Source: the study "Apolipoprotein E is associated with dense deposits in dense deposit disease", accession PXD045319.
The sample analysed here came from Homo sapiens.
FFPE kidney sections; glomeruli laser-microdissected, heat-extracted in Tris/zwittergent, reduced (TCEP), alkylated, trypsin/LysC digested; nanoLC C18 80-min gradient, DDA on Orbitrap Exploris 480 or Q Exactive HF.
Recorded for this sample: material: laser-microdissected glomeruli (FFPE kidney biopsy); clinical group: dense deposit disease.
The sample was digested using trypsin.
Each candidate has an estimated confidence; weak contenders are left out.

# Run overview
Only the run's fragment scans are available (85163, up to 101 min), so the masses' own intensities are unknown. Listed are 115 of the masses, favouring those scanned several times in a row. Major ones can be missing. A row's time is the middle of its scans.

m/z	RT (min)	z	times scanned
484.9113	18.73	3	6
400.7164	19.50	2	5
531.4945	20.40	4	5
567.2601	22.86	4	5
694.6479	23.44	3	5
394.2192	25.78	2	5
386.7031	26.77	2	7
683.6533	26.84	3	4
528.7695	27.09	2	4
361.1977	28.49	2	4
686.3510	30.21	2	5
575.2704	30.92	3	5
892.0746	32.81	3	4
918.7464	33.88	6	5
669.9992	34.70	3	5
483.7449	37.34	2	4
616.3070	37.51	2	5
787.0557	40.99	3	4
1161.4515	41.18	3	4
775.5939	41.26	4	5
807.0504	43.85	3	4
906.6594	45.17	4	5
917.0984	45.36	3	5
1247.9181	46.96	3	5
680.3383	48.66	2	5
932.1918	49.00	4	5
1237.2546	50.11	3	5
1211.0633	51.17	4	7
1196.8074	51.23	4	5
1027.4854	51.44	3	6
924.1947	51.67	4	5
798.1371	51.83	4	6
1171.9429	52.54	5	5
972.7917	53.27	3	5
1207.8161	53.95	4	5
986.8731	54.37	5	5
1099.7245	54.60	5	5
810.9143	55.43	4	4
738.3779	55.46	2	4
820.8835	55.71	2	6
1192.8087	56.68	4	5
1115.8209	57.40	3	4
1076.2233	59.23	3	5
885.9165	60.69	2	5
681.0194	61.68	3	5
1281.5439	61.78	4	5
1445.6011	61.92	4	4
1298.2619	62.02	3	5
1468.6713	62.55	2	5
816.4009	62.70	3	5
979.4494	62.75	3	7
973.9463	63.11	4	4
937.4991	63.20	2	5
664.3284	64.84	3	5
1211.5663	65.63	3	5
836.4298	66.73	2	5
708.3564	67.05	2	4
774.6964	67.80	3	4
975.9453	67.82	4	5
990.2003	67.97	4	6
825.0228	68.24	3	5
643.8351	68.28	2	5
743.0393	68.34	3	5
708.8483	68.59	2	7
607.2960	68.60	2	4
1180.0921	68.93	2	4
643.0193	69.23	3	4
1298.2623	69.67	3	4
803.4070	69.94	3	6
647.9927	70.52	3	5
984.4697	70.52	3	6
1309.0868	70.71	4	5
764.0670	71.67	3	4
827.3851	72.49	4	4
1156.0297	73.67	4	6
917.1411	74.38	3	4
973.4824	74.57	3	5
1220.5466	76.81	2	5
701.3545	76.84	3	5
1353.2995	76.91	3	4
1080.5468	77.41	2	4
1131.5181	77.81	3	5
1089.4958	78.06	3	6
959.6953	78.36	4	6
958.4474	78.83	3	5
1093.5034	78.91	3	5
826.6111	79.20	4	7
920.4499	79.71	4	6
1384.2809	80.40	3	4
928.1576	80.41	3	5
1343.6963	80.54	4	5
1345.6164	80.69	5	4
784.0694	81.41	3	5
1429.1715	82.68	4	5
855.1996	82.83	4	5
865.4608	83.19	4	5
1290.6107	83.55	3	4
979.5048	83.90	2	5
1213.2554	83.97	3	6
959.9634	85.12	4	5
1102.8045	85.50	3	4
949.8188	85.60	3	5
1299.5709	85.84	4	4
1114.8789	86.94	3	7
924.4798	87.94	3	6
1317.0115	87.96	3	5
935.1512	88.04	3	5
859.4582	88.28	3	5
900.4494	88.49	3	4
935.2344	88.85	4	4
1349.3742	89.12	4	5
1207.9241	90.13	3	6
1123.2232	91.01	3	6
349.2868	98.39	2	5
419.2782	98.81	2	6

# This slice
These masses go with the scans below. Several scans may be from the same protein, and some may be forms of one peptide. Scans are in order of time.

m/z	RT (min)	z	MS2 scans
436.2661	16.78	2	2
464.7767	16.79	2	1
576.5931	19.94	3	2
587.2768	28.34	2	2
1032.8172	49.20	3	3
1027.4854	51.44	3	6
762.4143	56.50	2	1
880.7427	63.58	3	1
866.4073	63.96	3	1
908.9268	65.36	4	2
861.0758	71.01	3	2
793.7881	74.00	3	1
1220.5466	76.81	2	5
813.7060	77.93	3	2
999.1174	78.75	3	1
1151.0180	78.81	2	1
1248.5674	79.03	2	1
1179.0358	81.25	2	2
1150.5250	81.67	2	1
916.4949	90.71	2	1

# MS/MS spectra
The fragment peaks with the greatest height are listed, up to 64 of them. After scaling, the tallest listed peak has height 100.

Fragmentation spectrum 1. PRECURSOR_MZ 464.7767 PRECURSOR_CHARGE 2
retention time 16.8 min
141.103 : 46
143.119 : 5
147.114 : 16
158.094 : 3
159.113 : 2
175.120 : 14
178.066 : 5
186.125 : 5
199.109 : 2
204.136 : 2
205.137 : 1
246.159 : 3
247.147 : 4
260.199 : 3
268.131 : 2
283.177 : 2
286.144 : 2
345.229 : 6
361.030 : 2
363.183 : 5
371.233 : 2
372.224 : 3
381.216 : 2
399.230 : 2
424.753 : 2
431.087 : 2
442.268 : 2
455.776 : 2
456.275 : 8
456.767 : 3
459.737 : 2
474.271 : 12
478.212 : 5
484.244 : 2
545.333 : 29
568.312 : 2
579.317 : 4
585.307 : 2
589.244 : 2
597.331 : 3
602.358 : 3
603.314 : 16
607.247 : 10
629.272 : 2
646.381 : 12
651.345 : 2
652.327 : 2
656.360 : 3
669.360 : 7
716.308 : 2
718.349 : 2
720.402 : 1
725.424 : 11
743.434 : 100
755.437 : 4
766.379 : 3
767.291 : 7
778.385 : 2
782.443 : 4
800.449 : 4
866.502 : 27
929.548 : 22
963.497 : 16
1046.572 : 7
Sequence: (cam)-KPTPSTLK (confidence 0.55); else K(cam)PTPSTLK (confidence 0.35)
Source protein: Collagen alpha-1(IV) chain (COL4A1, P02462)
Peak annotations for the leading candidate:
743.434 y7+
545.333 y5+
147.114 y1+
646.381 y6+
725.424 y7-H2O+
669.360 b6+
186.125 b1+
782.443 b7+
260.199 y2+
372.224 y7++
597.331 int(PTPSTL)
651.345 b6-H2O+
484.244 int(PTPST)
199.109 int(PT)
286.144 int(TPS)
652.327 b6-NH3+
568.312 b5+
283.177 b2+
268.131 int(TPS-H2O)
455.776 precursor-H2O++

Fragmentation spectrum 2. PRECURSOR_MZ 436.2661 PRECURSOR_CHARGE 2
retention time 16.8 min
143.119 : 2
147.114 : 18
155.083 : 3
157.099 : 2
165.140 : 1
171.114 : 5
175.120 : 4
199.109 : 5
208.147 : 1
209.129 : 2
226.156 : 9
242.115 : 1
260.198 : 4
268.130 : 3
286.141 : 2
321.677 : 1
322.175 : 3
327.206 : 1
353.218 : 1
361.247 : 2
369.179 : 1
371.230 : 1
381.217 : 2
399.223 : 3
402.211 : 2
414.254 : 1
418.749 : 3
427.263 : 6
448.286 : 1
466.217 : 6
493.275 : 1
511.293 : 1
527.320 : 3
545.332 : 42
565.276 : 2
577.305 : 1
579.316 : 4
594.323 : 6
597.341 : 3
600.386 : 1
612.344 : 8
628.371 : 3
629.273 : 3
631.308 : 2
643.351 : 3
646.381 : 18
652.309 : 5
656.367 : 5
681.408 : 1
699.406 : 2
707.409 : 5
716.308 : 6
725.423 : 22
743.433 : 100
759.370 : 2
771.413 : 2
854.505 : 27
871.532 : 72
Sequence: KPTPSTLK (confidence 0.99)
Source protein: Collagen alpha-1(IV) chain (COL4A1, P02462)
Peak annotations:
743.433 y7+
871.532 precursor+
545.332 y5+
725.423 b7+
147.114 y1+
646.381 y6+
226.156 b2+
612.344 b6+
427.263 precursor-H2O++
594.323 b6-H2O+
171.114 int(PT-CO)
707.409 b7-H2O+
199.109 int(PT)
260.198 y2+
399.223 int(PSTL)
268.130 int(TPS-H2O)
527.320 y5-H2O+
628.371 y6-H2O+
209.129 b2-NH3+
286.141 int(TPS)
361.247 y3+
511.293 b5+
327.206 b3+
208.147 b2-H2O+
493.275 b5-H2O+

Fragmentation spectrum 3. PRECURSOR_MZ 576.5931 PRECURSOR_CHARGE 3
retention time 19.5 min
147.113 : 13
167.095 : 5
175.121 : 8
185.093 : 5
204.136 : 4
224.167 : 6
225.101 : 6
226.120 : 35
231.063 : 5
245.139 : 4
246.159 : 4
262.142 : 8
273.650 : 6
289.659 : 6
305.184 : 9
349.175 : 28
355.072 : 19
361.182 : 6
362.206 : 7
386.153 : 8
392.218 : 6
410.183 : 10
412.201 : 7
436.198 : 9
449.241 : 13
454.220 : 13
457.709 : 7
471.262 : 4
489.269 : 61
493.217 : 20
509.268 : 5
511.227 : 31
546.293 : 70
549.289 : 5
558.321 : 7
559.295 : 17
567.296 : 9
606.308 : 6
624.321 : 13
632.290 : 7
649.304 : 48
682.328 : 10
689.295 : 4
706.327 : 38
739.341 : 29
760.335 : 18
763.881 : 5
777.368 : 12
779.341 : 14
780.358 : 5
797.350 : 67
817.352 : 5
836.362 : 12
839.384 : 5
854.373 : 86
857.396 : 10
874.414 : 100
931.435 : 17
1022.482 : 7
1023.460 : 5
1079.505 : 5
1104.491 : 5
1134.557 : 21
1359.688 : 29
Sequence: unassigned

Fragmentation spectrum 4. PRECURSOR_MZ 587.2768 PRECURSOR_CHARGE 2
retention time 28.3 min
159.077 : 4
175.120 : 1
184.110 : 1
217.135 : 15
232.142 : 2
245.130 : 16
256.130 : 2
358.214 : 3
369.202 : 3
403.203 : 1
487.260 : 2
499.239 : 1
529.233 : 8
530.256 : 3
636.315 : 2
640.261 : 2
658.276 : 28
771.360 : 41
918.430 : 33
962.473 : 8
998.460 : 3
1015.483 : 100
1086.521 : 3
Sequence: SAPFIEC(cam)HGR (confidence 0.95)
Source protein: Collagen alpha-1(IV) chain (COL4A1, P02462) (or a close relative)
Peak annotations:
1015.483 y8+
771.360 y6+
918.430 y7+
658.276 y5+
245.130 int(PF)
217.135 int(PF-CO)
529.233 y4+
159.077 b2+
358.214 int(PFI)
1086.521 y9+
369.202 y3+
998.460 y8-NH3+
487.260 int(PFIE)
232.142 y2+
256.130 b3+
640.261 y5-H2O+
175.120 y1+
403.203 b4+
499.239 y8-H2O++

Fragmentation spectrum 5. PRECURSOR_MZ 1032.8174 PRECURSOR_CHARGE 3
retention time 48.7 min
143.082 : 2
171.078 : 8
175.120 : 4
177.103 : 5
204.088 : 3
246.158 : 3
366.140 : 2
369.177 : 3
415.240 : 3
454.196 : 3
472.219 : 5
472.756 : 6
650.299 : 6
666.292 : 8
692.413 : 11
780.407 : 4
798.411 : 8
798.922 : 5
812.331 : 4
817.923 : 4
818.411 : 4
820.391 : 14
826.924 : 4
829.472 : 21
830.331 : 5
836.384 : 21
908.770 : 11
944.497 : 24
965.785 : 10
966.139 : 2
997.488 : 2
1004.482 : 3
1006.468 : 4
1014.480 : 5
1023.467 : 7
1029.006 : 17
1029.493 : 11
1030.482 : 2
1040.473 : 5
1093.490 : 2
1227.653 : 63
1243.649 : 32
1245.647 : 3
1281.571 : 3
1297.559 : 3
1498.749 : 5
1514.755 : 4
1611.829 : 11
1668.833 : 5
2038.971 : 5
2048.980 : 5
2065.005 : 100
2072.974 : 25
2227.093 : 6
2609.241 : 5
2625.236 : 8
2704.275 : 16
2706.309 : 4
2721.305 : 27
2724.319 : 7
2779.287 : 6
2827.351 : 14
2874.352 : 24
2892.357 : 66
Sequence: GFP(ox)GPP(ox)GP(ox)DGLP(ox)GSM(ox)GPP(ox)GTPSVDHGFLVTR (confidence 0.30); else none of these (confidence 0.70)
Source protein: Collagen alpha-1(IV) chain (COL4A1, P02462), if the peptide is right
Peak annotations:
2892.357 y29+
1227.653 y11+
2874.352 y29-H2O+
944.497 y8+
829.472 y7+
1029.006 y20++
2704.275 y27-H2O+
692.413 y6+
798.411 y15++
2625.236 y26+
171.078 int(P(ox)G)
2779.287 y28+
2227.093 y22+
472.756 y8++
1040.473 b11+
177.103 a2+
472.219 b5+
2038.971 y20-H2O+
826.924 y16++
817.923 y16-H2O++
175.120 y1+
818.411 y16-NH3++
415.240 y7++
369.177 int(PP(ox)GT)
143.082 int(P(ox)G-CO)

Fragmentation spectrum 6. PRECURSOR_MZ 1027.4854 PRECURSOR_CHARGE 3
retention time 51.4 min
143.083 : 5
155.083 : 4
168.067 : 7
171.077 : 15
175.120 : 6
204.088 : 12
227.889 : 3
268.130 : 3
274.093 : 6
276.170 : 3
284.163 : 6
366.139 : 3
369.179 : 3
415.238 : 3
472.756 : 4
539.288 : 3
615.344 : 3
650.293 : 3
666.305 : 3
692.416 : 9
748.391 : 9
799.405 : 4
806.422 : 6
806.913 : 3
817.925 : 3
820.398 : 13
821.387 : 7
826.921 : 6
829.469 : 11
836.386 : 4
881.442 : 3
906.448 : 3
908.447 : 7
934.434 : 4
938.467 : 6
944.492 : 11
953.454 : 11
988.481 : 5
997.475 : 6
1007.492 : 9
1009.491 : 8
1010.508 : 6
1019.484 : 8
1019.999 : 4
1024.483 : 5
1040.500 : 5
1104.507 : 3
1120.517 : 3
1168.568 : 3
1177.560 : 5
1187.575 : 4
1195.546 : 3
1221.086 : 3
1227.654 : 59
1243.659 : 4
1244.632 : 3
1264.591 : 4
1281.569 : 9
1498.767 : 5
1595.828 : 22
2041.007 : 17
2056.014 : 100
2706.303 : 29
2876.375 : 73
Sequence: GFP(ox)GPP(ox)GP(ox)DGLPGSM(ox)GPP(ox)GTPSVDHGFLVTR (confidence 0.35); else none of these (confidence 0.65)
Source protein: Collagen alpha-1(IV) chain (COL4A1, P02462), if the peptide is right
Peak annotations:
2876.375 y29+
1227.654 y11+
2706.303 y27+
1595.828 y15+
2041.007 y20+
171.077 int(P(ox)G)
829.469 y7+
944.492 y8+
1281.569 b14+
692.416 y6+
284.163 int(PSV)
826.921 y16++
175.120 y1+
1498.767 y14+
143.083 int(P(ox)G-CO)
472.756 y8++
155.083 int(GP)
369.179 int(PP(ox)GT)
268.130 int(P(ox)GP)
415.238 y7++
276.170 y2+
817.925 y16-H2O++

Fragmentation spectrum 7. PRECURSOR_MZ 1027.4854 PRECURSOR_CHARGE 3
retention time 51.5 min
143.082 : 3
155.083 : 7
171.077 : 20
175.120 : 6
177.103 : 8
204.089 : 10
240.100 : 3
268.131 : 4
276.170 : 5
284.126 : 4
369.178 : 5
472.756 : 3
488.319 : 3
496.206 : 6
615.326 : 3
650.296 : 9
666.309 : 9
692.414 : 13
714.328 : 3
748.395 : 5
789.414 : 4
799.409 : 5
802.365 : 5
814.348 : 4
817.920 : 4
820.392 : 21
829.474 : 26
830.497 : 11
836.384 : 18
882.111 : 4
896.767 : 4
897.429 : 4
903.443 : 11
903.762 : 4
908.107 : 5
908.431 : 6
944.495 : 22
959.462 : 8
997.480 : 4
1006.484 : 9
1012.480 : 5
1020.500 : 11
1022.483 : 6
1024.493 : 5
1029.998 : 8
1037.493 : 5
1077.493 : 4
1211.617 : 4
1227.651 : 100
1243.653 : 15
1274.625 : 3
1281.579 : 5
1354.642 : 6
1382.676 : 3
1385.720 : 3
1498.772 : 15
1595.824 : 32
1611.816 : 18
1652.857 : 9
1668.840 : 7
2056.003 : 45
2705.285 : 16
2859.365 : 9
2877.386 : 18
Sequence: GFP(ox)GPP(ox)GPDGLPGSM(ox)GP(ox)P(ox)GTPSVDHGFLVTR (confidence 0.15); else GFP(ox)GP(ox)PGPDGLP(ox)GSMGP(ox)P(ox)GTPSVDHGFLVTR (confidence 0.10); else GFP(ox)GP(ox)PGPDGLP(ox)GSM(ox)GPP(ox)GTPSVDHGFLVTR (confidence 0.05); else none of these (confidence 0.70)
Source protein: Collagen alpha-1(IV) chain (COL4A1, P02462), if the peptide is right
Peak annotations for the leading candidate:
1227.651 y11+
829.474 y7+
944.495 y8+
1611.816 y15+
1498.772 y14+
692.414 y6+
2859.365 y29-NH3+
177.103 a2+
959.462 y29+++
1668.840 y16+
908.431 y17++
175.120 y1+
1024.493 b11+
369.178 int(P(ox)GTP)
276.170 y2+
284.126 int(GP(ox)P(ox))
268.131 int(P(ox)GP)
472.756 y8++
488.319 y4+
1385.720 y13+

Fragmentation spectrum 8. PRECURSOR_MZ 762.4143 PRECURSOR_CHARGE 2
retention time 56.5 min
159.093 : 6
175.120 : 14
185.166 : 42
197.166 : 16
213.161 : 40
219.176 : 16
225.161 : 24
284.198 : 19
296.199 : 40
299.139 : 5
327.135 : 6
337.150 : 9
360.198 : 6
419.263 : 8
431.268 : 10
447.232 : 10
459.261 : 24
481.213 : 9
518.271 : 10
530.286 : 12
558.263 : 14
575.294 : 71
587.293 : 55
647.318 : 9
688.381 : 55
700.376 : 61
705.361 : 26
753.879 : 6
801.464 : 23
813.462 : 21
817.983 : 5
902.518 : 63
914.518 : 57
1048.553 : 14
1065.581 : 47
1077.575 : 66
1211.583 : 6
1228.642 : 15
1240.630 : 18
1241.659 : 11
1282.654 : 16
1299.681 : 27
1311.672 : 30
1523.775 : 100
Sequence: no reliable match

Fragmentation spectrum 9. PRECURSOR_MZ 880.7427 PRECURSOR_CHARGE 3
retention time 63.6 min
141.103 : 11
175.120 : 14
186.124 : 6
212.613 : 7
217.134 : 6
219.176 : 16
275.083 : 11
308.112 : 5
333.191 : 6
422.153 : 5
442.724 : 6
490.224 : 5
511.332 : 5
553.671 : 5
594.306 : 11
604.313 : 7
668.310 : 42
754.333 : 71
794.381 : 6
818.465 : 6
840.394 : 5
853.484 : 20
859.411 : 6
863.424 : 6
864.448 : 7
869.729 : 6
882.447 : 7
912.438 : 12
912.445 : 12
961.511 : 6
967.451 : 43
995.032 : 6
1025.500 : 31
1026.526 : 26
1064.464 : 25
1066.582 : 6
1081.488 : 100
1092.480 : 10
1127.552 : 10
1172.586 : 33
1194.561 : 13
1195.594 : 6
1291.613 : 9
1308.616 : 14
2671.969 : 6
Sequence: (cam)-KFSTM(ox)PFLFC(cam)NINNVC(cam)NFASR (confidence 0.75); else K(cam)FSTM(ox)PFLFC(cam)NINNVC(cam)NFASR (confidence 0.10)
Source protein: Collagen alpha-1(IV) chain (COL4A1, P02462)
Peak annotations for the leading candidate:
1081.488 y9+
754.333 y6+
967.451 y8+
668.310 b5+
1172.586 b9+
1025.500 b8+
1064.464 y9-NH3+
175.120 y1+
1308.616 y11+
1194.561 y10+
912.438 b7+
594.306 y5+
275.083 int(C(cam)N)
604.313 b5-CH4SO+
333.191 b2+
859.411 precursor-CH4SO+++
186.124 b1+
422.153 int(FC(cam)N)

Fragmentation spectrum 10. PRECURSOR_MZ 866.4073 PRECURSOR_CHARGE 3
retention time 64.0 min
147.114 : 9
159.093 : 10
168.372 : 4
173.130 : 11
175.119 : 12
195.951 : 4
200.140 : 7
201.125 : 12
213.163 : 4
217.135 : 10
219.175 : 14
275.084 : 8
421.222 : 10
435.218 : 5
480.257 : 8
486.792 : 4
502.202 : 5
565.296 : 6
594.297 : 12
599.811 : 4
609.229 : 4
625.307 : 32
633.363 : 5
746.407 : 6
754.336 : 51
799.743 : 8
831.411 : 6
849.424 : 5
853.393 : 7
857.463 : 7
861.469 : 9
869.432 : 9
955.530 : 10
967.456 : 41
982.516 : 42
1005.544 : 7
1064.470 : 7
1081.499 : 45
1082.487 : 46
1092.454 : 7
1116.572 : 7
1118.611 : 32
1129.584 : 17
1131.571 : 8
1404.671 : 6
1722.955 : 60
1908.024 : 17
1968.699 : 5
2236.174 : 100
Sequence: K(me)FSTM(ox)PFLFC(cam)NINNVC(cam)NFASR (confidence 0.85); else none of these (confidence 0.15)
Source protein: Collagen alpha-1(IV) chain (COL4A1, P02462)
Peak annotations:
754.336 y6+
1081.499 y9+
982.516 b8+
967.456 y8+
625.307 b5+
1129.584 b9+
594.297 y5+
175.119 y1+
869.432 b7+
480.257 y4+
1064.470 y9-NH3+
853.393 y7+
565.296 b9++
435.218 b7++

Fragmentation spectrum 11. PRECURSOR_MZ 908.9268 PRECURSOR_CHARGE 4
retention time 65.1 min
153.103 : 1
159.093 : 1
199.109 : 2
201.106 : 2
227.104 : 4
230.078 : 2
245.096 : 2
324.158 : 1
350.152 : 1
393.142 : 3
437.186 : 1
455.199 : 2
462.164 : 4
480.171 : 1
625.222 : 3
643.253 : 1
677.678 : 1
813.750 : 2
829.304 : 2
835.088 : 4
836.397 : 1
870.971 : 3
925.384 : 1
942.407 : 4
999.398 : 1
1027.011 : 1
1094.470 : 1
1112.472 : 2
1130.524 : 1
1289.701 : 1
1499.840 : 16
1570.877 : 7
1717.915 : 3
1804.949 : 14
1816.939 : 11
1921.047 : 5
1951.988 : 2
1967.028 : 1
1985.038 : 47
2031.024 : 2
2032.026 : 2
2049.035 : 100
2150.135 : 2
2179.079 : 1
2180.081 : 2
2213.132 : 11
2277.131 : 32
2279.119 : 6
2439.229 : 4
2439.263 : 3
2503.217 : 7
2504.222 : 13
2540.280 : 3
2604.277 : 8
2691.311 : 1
Sequence: NDYSYWLSTPEPMPM(ox)SM(ox)APITGENIRPFISR (confidence 0.90); else NDYSYWLSTPEPM(ox)PMSM(ox)APITGENIRPFISR (confidence 0.05)
Source protein: Collagen alpha-1(IV) chain (COL4A1, P02462)
Peak annotations for the leading candidate:
2049.035 y18+
1985.038 y18-CH4SO+
2277.131 y20+
1499.840 y13+
1804.949 y16+
2504.222 y22+ M+1
2213.132 y20-CH4SO+
2604.277 y23+
2503.217 y22+
1570.877 y14+
2439.229 y22-CH4SO+
835.088 y22+++
462.164 b4-H2O+
227.104 int(PE)
942.407 b7+
2540.280 y23-CH4SO+
625.222 b5-H2O+
393.142 b3+
1717.915 y15+
1951.988 y17+
2032.026 y18-NH3+
230.078 b2+
245.096 int(PM(ox))
199.109 int(TP)
2031.024 y18-H2O+
1112.472 b9-H2O+
455.199 int(PEPM)
2180.081 y19+
324.158 int(PEP)
480.171 b4+
925.384 b7-NH3+
2691.311 y24+
437.186 int(SYW)
159.093 imm W
350.152 int(YW)
1289.701 y11+

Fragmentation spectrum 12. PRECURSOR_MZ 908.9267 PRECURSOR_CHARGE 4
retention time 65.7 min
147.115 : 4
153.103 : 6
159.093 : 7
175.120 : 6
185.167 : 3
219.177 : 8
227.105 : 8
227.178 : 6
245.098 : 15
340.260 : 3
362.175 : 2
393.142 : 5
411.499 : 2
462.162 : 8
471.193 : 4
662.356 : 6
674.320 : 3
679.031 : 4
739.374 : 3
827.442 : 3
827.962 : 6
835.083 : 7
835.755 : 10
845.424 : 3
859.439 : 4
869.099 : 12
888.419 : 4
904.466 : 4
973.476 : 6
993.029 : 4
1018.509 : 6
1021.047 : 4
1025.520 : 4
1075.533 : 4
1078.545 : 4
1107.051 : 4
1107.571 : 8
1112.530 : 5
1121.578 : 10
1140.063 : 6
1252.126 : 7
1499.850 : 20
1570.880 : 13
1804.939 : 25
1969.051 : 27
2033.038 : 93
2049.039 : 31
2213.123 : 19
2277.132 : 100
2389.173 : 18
Same precursor as scan 11. The peaks in common include that scan's b3+, y13+, y14+, y16+, y18+, y20+ and y22+++.
Sequence: NDYSYWLSTPEPMPM(ox)SM(ox)APITGENIRPFISR (confidence 0.50); else NDYSYWLSTPEPM(ox)PMSM(ox)APITGENIRPFISR (confidence 0.20); else NDYSYWLSTPEPM(ox)PM(ox)SMAPITGENIRPFISR (confidence 0.15)
Source protein: Collagen alpha-1(IV) chain (COL4A1, P02462)
Peak annotations for the leading candidate:
2277.132 y20+
2049.039 y18+
1804.939 y16+
1499.850 y13+
2213.123 y20-CH4SO+
245.098 int(PM(ox))
1570.880 y14+
462.162 b4-H2O+
227.105 int(PE)
835.083 y22+++
159.093 imm W
1252.126 y22++
175.120 y1+
393.142 b3+

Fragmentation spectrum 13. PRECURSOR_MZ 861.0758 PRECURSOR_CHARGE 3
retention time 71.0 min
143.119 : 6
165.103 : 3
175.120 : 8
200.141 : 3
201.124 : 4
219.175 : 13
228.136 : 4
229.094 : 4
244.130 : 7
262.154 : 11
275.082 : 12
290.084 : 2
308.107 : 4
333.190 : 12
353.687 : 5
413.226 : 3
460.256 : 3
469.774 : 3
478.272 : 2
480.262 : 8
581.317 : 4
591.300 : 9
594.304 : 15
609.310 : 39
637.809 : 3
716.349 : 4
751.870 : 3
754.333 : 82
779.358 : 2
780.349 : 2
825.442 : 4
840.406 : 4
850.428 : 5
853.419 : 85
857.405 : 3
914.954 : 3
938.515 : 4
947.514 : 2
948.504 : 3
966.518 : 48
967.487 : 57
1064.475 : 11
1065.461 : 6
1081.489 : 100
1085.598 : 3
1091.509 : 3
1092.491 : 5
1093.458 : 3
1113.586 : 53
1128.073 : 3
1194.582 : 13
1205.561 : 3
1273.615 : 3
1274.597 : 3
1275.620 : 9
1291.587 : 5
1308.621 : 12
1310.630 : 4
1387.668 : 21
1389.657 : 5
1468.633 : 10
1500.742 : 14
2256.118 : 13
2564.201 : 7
Compared with scan 10, the neutral mass is about 15.99 Da lighter. Shared peaks include scan 10's y1+, y4+, y5+, y6+ and y9+. Shifted by that mass: scan 10's b5+ to 609.310, b7+ to 853.419, b8+ to 966.518, b9+ to 1113.586.
Sequence: K(me)FSTMPFLFC(cam)NINNVC(cam)NFASR (confidence 0.90)
Source protein: Collagen alpha-1(IV) chain (COL4A1, P02462)
Peak annotations:
1081.489 y9+
853.419 b7+
754.333 y6+
1113.586 b9+
966.518 b8+
609.310 b5+
1387.668 b11+
594.304 y5+
1500.742 b12+
1194.582 y10+
1308.621 y11+
333.190 y3+
275.082 int(C(cam)N)
1064.475 y9-NH3+
262.154 y2+
1468.633 y12+
591.300 b5-H2O+
175.120 y1+
480.262 y4+
353.687 b6++
1291.587 y11-NH3+
825.442 a7+
229.094 int(NN)
581.317 a5+
228.136 int(NI)
308.107 int(FC(cam))
1273.615 b10+
200.141 int(NI-CO)
460.256 b4-H2O+
948.504 b8-H2O+
1085.598 a9+
478.272 b4+
779.358 int(PFLFC(cam)N)

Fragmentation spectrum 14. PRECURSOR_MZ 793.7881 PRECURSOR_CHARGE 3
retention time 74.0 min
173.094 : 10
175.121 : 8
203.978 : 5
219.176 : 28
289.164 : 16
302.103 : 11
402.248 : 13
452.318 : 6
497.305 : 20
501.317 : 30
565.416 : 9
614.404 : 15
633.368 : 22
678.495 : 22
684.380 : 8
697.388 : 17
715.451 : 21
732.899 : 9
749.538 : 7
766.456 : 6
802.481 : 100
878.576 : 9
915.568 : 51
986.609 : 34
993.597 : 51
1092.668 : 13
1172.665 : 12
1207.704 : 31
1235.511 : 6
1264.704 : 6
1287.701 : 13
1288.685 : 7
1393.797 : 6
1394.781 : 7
Sequence: K(me)PLVIIAEDVDGEALSTLVLNR (confidence 0.85); else none of these (confidence 0.15)
Source protein: 60 kDa heat shock protein, mitochondrial (HSPD1, P10809)
Peak annotations:
802.481 y7+
915.568 y8+
993.597 b9+
986.609 y9+
1207.704 b11+
501.317 y4+
678.495 b6+
715.451 y6+
497.305 b9++
697.388 b13++
289.164 y2+
614.404 y5+
1287.701 y12+
1092.668 b10+
402.248 y3+
1172.665 y11+
302.103 int(DGE)
732.899 b14++
878.576 b8+
565.416 b5+
175.121 y1+
749.538 b7+
452.318 b4+
1264.704 b12+

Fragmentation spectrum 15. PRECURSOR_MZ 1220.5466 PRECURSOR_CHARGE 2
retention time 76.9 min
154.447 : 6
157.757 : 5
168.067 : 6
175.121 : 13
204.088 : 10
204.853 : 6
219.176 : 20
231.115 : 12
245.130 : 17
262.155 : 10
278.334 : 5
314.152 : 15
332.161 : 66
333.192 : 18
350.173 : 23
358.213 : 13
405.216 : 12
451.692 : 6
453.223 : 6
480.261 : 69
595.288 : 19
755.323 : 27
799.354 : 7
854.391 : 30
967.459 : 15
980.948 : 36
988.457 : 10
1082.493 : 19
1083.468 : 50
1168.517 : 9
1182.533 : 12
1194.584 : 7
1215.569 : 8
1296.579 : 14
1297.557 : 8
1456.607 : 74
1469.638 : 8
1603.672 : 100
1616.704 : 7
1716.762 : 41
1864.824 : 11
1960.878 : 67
Compared with scan 13, this peptide measures about 141.13 Da lighter. The peaks in common include that scan's y1+, y2+, y3+ and y4+.
Sequence: FSTMPFLFC(cam)NINNVC(cam)N(deam)FASR (confidence 0.90)
Source protein: Collagen alpha-1(IV) chain (COL4A1, P02462)
Peak annotations:
480.261 y4+
1960.878 b16+
854.391 y7+
755.323 y6+
1082.493 y9+
595.288 y5+
333.192 y3+
245.130 y2-NH3+
358.213 int(PFL)
175.121 y1+
262.155 y2+
1469.638 y12+
1616.704 y13+

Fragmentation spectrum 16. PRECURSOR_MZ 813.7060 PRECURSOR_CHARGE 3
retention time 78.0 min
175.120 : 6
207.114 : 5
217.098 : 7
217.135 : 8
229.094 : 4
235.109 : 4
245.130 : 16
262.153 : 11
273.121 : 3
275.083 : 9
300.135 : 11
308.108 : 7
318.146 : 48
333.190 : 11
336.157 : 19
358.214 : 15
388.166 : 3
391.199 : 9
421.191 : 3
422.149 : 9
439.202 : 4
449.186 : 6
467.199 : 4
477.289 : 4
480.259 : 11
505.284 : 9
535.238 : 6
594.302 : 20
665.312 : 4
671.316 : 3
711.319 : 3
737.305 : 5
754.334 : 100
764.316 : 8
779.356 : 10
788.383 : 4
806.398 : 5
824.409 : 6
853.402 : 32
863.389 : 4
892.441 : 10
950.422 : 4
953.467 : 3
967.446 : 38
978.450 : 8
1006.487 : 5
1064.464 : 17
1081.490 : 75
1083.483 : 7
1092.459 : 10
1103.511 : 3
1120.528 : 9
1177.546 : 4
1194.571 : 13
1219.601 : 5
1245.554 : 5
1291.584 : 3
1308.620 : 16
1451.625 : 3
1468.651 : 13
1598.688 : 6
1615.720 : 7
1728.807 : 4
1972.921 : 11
Compared with scan 15, this peptide measures about 0.98 Da lighter. Shared peaks include that scan's y1+, y2+, y3+ and y4+. Shifted by that mass: scan 15's y5+ to 594.302, y6+ to 754.334, y7+ to 853.402, y9+ to 1081.490, y12+ to 1468.651.
Sequence: FSTMPFLFC(cam)NINNVC(cam)NFASR (confidence 0.99)
Source protein: Collagen alpha-1(IV) chain (COL4A1, P02462)
Peak annotations:
754.334 y6+
1081.490 y9+
318.146 b3-H2O+
967.446 y8+
853.402 y7+
594.302 y5+
336.157 b3+
1064.464 y9-NH3+
1308.620 y11+
245.130 int(PF)
358.214 int(PFL)
1194.571 y10+
1468.651 y12+
480.259 y4+
1972.921 y16+
333.190 y3+
262.153 y2+
779.356 int(PFLFC(cam)N)
422.149 int(FC(cam)N)
275.083 int(C(cam)N)
505.284 int(PFLF)
217.135 int(PF-CO)
978.450 y16-NH3++
1615.720 y13+
217.098 b2-H2O+
308.108 int(FC(cam))
824.409 b7+
1598.688 y13-NH3+
449.186 b4-H2O+
535.238 int(LFC(cam)N)
175.120 y1+
737.305 y6-NH3+
1245.554 b10+
806.398 b7-H2O+
207.114 a2+
950.422 y8-NH3+
665.312 int(PFLFC(cam))
1177.546 y10-NH3+
235.109 b2+
1728.807 y14+
467.199 b4+
439.202 a4+
229.094 int(NN)
388.166 int(C(cam)NI)
1291.584 y11-NH3+
1451.625 y12-NH3+
421.191 int(LFC(cam))
953.467 b8-H2O+
711.319 b6+

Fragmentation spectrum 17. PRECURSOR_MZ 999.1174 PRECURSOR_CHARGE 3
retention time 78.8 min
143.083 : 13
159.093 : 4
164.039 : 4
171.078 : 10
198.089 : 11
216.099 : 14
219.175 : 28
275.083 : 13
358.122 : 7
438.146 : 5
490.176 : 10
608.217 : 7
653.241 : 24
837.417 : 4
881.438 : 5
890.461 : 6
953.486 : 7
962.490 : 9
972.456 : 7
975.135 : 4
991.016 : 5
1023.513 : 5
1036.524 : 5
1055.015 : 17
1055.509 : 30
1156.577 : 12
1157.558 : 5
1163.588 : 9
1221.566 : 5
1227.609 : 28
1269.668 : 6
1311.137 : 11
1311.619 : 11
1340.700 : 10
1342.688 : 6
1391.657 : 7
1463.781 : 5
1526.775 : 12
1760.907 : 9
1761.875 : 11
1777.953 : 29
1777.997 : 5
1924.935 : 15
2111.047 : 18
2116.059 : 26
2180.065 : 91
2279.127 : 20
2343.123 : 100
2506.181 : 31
Sequence: (cam)-GTC(cam)NYYANAYSFWLATIERSEM(ox)FK (confidence 0.40); else none of these (confidence 0.60)
Source protein: Collagen alpha-1(IV) chain (COL4A1, P02462), if the peptide is right
Peak annotations:
2343.123 y19+
2180.065 y18+
2506.181 y20+
1055.509 y8+
1227.609 y10+
2116.059 y18-CH4SO+
653.241 b5+
2279.127 y19-CH4SO+
1055.015 y17++
216.099 b2+
275.083 int(C(cam)N)
1526.775 y12+
1156.577 y9+
198.089 b2-H2O+
1340.700 y11+
490.176 b4+
962.490 y15++
1760.907 y14+
358.122 b3-H2O+
953.486 y15-H2O++
438.146 int(C(cam)NY)
159.093 imm W
837.417 y13++

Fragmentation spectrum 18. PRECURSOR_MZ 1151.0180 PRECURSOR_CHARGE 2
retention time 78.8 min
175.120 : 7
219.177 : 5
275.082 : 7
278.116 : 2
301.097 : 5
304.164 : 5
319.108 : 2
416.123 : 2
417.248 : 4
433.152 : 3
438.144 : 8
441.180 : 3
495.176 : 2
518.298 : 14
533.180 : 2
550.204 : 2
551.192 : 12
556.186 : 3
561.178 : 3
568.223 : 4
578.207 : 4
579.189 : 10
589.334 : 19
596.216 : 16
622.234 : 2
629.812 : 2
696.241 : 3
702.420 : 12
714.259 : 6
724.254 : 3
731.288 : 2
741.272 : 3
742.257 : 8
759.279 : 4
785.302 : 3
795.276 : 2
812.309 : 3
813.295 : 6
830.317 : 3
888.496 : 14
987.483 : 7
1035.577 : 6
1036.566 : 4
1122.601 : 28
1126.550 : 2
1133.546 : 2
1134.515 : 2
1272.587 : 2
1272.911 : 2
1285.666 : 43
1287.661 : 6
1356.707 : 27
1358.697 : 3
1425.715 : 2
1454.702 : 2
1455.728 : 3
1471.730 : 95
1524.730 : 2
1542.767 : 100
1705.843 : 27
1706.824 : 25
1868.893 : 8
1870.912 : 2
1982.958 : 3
Sequence: GTC(cam)NYYAN(deam)AYSFWLATIER (confidence 0.99)
Source protein: Collagen alpha-1(IV) chain (COL4A1, P02462)
Peak annotations:
1542.767 y13+
1471.730 y12+
1285.666 y10+
1122.601 y9+
1356.707 y11+
1705.843 y14+
589.334 y5+
596.216 b5+
518.298 y4+
888.496 y7+
702.420 y6+
579.189 b5-NH3+
438.144 int(C(cam)NY)
742.257 b6-NH3+
1868.893 y15+
275.082 int(C(cam)N)
175.120 y1+
813.295 b7-NH3+
1035.577 y8+
301.097 b3-H2O+
304.164 y2+
759.279 b6+
417.248 y3+
568.223 a5+
578.207 b5-H2O+
1982.958 y16+
741.272 b6-H2O+
433.152 b4+
441.180 int(NYY)
830.317 b7+
812.309 b7-H2O+
416.123 b4-NH3+
731.288 a6+
1454.702 y12-NH3+
319.108 b3+
278.116 int(NY)

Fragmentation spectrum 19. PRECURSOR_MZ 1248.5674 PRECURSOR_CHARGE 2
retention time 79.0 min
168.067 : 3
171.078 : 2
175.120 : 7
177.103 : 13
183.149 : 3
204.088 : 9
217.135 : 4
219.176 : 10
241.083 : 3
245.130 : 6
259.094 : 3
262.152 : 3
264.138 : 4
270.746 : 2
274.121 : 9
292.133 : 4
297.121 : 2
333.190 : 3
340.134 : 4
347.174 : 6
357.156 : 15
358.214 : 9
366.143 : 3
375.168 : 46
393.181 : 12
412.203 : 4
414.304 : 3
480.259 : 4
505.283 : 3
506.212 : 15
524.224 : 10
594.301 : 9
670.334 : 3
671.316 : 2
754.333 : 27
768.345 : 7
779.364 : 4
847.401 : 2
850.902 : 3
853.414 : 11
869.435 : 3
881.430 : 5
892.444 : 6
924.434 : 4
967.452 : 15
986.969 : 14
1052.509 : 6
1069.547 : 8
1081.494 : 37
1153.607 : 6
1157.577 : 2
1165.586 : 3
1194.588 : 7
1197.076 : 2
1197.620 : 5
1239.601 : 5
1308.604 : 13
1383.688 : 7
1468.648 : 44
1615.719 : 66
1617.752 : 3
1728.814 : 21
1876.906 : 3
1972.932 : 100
Compared with scan 16, the neutral mass is about 57.02 Da heavier. Shared peaks include that scan's y8+, y9+, y10+, y11+, y12+, y13+, y14+ and y16+. Shifted by that mass: scan 16's b2+ to 292.133, b3+ to 393.181, b4+ to 524.224, b6+ to 768.345, b7+ to 881.430.
Sequence: (cam)-FSTMPFLFC(cam)NINNVC(cam)NFASR (confidence 0.75); else none of these (confidence 0.25)
Source protein: Collagen alpha-1(IV) chain (COL4A1, P02462), if the peptide is right
Peak annotations:
1972.932 y16+
1615.719 y13+
375.168 b3-H2O+
1468.648 y12+
1081.494 y9+
754.333 y6+
1728.814 y14+
967.452 y8+
506.212 b4-H2O+
986.969 y16++
177.103 a1+
1308.604 y11+
393.181 b3+
853.414 y7+
524.224 b4+
274.121 b2-H2O+
358.214 int(PFL)
594.301 y5+
175.120 y1+
1194.588 y10+
768.345 b6+
245.130 y2-NH3+
1052.509 y17++
881.430 b7+
292.133 b2+
779.364 int(PFLFC(cam)N)
480.259 y4+
264.138 a2+
505.283 int(PFLF)
262.152 y2+
333.190 y3+

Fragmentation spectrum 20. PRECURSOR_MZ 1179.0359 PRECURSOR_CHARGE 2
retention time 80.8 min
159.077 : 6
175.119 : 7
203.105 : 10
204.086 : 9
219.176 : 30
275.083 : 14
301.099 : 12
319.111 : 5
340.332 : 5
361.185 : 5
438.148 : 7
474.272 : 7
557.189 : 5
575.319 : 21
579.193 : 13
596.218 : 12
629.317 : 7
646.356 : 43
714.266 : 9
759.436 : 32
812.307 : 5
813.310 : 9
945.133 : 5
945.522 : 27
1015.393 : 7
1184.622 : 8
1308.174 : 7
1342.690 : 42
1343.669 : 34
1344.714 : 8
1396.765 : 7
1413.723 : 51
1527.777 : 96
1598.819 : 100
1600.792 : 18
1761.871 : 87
Against scan 18, the neutral mass is about 56.04 Da heavier. The peaks in common include that scan's b3+, b5+ and y1+. Shifted by that mass: that scan's y12+ to 1527.777, y13+ to 1598.819, y14+ to 1761.871.
Sequence: GTC(cam)NYYANAYSFWLATIE(cam)R (confidence 0.90)
Source protein: Collagen alpha-1(IV) chain (COL4A1, P02462)
Peak annotations:
1598.819 y13+
1527.777 y12+
1761.871 y14+
1413.723 y11+
646.356 y5+
1342.690 y10+
759.436 y6+
945.522 y7+
575.319 y4+
275.083 int(C(cam)N)
579.193 b5-NH3+
596.218 b5+
301.099 b3-H2O+
1015.393 b9+
438.148 int(C(cam)NY)
474.272 y3+
175.119 y1+
159.077 b2+
812.307 b7-H2O+
361.185 y2+
319.111 b3+

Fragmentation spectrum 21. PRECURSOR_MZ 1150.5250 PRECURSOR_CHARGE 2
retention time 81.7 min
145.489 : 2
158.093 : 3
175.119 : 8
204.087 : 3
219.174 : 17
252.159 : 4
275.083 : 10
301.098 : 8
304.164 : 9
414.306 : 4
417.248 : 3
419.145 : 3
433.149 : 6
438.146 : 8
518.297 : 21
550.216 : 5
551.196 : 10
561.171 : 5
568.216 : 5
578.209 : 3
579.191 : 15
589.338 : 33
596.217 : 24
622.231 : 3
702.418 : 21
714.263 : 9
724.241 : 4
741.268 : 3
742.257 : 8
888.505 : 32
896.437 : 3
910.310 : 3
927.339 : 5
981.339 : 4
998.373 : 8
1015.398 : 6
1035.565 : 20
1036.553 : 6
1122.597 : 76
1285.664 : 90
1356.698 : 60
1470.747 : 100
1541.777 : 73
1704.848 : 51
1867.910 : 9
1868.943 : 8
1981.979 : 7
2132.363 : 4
Against scan 20, the neutral mass is about 57.02 Da lighter. Recurring here: scan 20's b5+, b9+ and y1+. Moved by the same mass: scan 20's y2+ to 304.164, y3+ to 417.248, y4+ to 518.297, y5+ to 589.338, y6+ to 702.418.
Sequence: GTC(cam)NYYANAYSFWLATIER (confidence 0.99)
Source protein: Collagen alpha-1(IV) chain (COL4A1, P02462)
Peak annotations:
1470.747 y12+
1285.664 y10+
1122.597 y9+
1541.777 y13+
1356.698 y11+
1704.848 y14+
589.338 y5+
888.505 y7+
596.217 b5+
702.418 y6+
518.297 y4+
1035.565 y8+
579.191 b5-NH3+
275.083 int(C(cam)N)
1867.910 y15+
304.164 y2+
742.257 b6-NH3+
301.098 b3-H2O+
175.119 y1+
438.146 int(C(cam)NY)
998.373 b9-NH3+
1981.979 y16+
433.149 b4+
1015.398 b9+
927.339 b8-NH3+
158.093 y1-NH3+
741.268 b6-H2O+
417.248 y3+
578.209 b5-H2O+

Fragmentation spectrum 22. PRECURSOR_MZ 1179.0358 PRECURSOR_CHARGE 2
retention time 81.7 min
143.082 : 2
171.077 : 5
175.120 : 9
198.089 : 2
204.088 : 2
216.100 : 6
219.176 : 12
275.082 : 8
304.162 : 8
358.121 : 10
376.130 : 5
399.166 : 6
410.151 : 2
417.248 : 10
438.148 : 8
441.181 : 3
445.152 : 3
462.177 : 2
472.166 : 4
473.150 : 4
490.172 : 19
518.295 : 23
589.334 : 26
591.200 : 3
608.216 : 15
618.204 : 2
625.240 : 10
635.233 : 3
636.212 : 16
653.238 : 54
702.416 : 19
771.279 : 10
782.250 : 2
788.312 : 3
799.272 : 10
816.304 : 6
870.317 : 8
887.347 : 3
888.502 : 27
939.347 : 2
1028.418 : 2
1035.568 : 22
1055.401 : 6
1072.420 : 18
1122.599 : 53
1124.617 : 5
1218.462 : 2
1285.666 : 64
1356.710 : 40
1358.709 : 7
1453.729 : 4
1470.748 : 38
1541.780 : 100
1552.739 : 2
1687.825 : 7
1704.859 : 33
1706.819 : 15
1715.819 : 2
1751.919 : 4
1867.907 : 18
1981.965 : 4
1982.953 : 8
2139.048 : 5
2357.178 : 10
Sequence: unknown

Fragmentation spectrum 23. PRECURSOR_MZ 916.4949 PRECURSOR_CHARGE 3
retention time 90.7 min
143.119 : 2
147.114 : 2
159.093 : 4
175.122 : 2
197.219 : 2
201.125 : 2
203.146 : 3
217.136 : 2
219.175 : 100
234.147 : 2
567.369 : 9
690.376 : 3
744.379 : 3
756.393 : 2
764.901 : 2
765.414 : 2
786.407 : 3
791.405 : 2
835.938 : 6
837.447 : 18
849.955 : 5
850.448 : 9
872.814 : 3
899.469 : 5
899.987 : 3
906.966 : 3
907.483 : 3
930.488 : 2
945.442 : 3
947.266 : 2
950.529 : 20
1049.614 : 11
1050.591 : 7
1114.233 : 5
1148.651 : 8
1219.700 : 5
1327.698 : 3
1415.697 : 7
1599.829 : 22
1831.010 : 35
Sequence: IK(me)EDEDDKTVLDLAVVLFETATLR (confidence 0.10); else IKEDEDDK(me)TVLDLAVVLFETATLR (confidence 0.10); else none of these (confidence 0.80)
Source protein: Endoplasmin (HSP90B1, P14625), if the peptide is right
Peak annotations for the leading candidate:
1599.829 b14+
950.529 y8+
837.447 y7+
1049.614 y9+
1148.651 y10+
1415.697 b12+
849.955 b15++
1219.700 y11+
899.469 b16++
690.376 y6+
764.901 b13++
791.405 b14-H2O++
175.122 y1+

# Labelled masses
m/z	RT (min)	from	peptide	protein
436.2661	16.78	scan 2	KPTPSTLK	COL4A1
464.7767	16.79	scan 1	(cam)-KPTPSTLK (site uncertain)	COL4A1
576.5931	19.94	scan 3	unknown	-
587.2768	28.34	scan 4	SAPFIEC(cam)HGR	COL4A1 (or a close relative)
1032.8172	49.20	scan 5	GFP(ox)GPP(ox)GP(ox)DGLP(ox)GSM(ox)GPP(ox)GTPSVDHGFLVTR (only a guess)	COL4A1, if the peptide is right
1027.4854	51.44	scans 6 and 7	GFP(ox)GPP(ox)GP(ox)DGLPGSM(ox)GPP(ox)GTPSVDHGFLVTR (only a guess)	COL4A1, if the peptide is right
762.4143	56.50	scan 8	unknown	-
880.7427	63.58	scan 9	(cam)-KFSTM(ox)PFLFC(cam)NINNVC(cam)NFASR (site uncertain)	COL4A1
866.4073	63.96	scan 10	K(me)FSTM(ox)PFLFC(cam)NINNVC(cam)NFASR	COL4A1
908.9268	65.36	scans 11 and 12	NDYSYWLSTPEPMPM(ox)SM(ox)APITGENIRPFISR (site uncertain)	COL4A1
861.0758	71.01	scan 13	K(me)FSTMPFLFC(cam)NINNVC(cam)NFASR	COL4A1
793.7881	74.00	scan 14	K(me)PLVIIAEDVDGEALSTLVLNR	HSPD1
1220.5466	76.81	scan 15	FSTMPFLFC(cam)NINNVC(cam)N(deam)FASR	COL4A1
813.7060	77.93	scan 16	FSTMPFLFC(cam)NINNVC(cam)NFASR	COL4A1
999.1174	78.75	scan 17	(cam)-GTC(cam)NYYANAYSFWLATIERSEM(ox)FK (only a guess)	COL4A1, if the peptide is right
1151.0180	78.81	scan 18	GTC(cam)NYYAN(deam)AYSFWLATIER	COL4A1
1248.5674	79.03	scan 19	(cam)-FSTMPFLFC(cam)NINNVC(cam)NFASR (uncertain)	COL4A1, if the peptide is right
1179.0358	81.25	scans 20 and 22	GTC(cam)NYYANAYSFWLATIE(cam)R	COL4A1
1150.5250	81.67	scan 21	GTC(cam)NYYANAYSFWLATIER	COL4A1
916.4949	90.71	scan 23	IK(me)EDEDDKTVLDLAVVLFETATLR (only a guess)	HSP90B1, if the peptide is right

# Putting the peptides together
- Scans 1, 2, 4, 9, 10, 11, 12, 13, 15, 16, 18, 20 and 21: 6 peptides of Collagen alpha-1(IV) chain (COL4A1, P02462). These scans cover residues 1496-1547, 1610-1638 and 1644-1651 of its 1669 residues. 1 of the peptides could also come from a close relative. Scans 5, 6, 7, 17 and 19 may belong here too.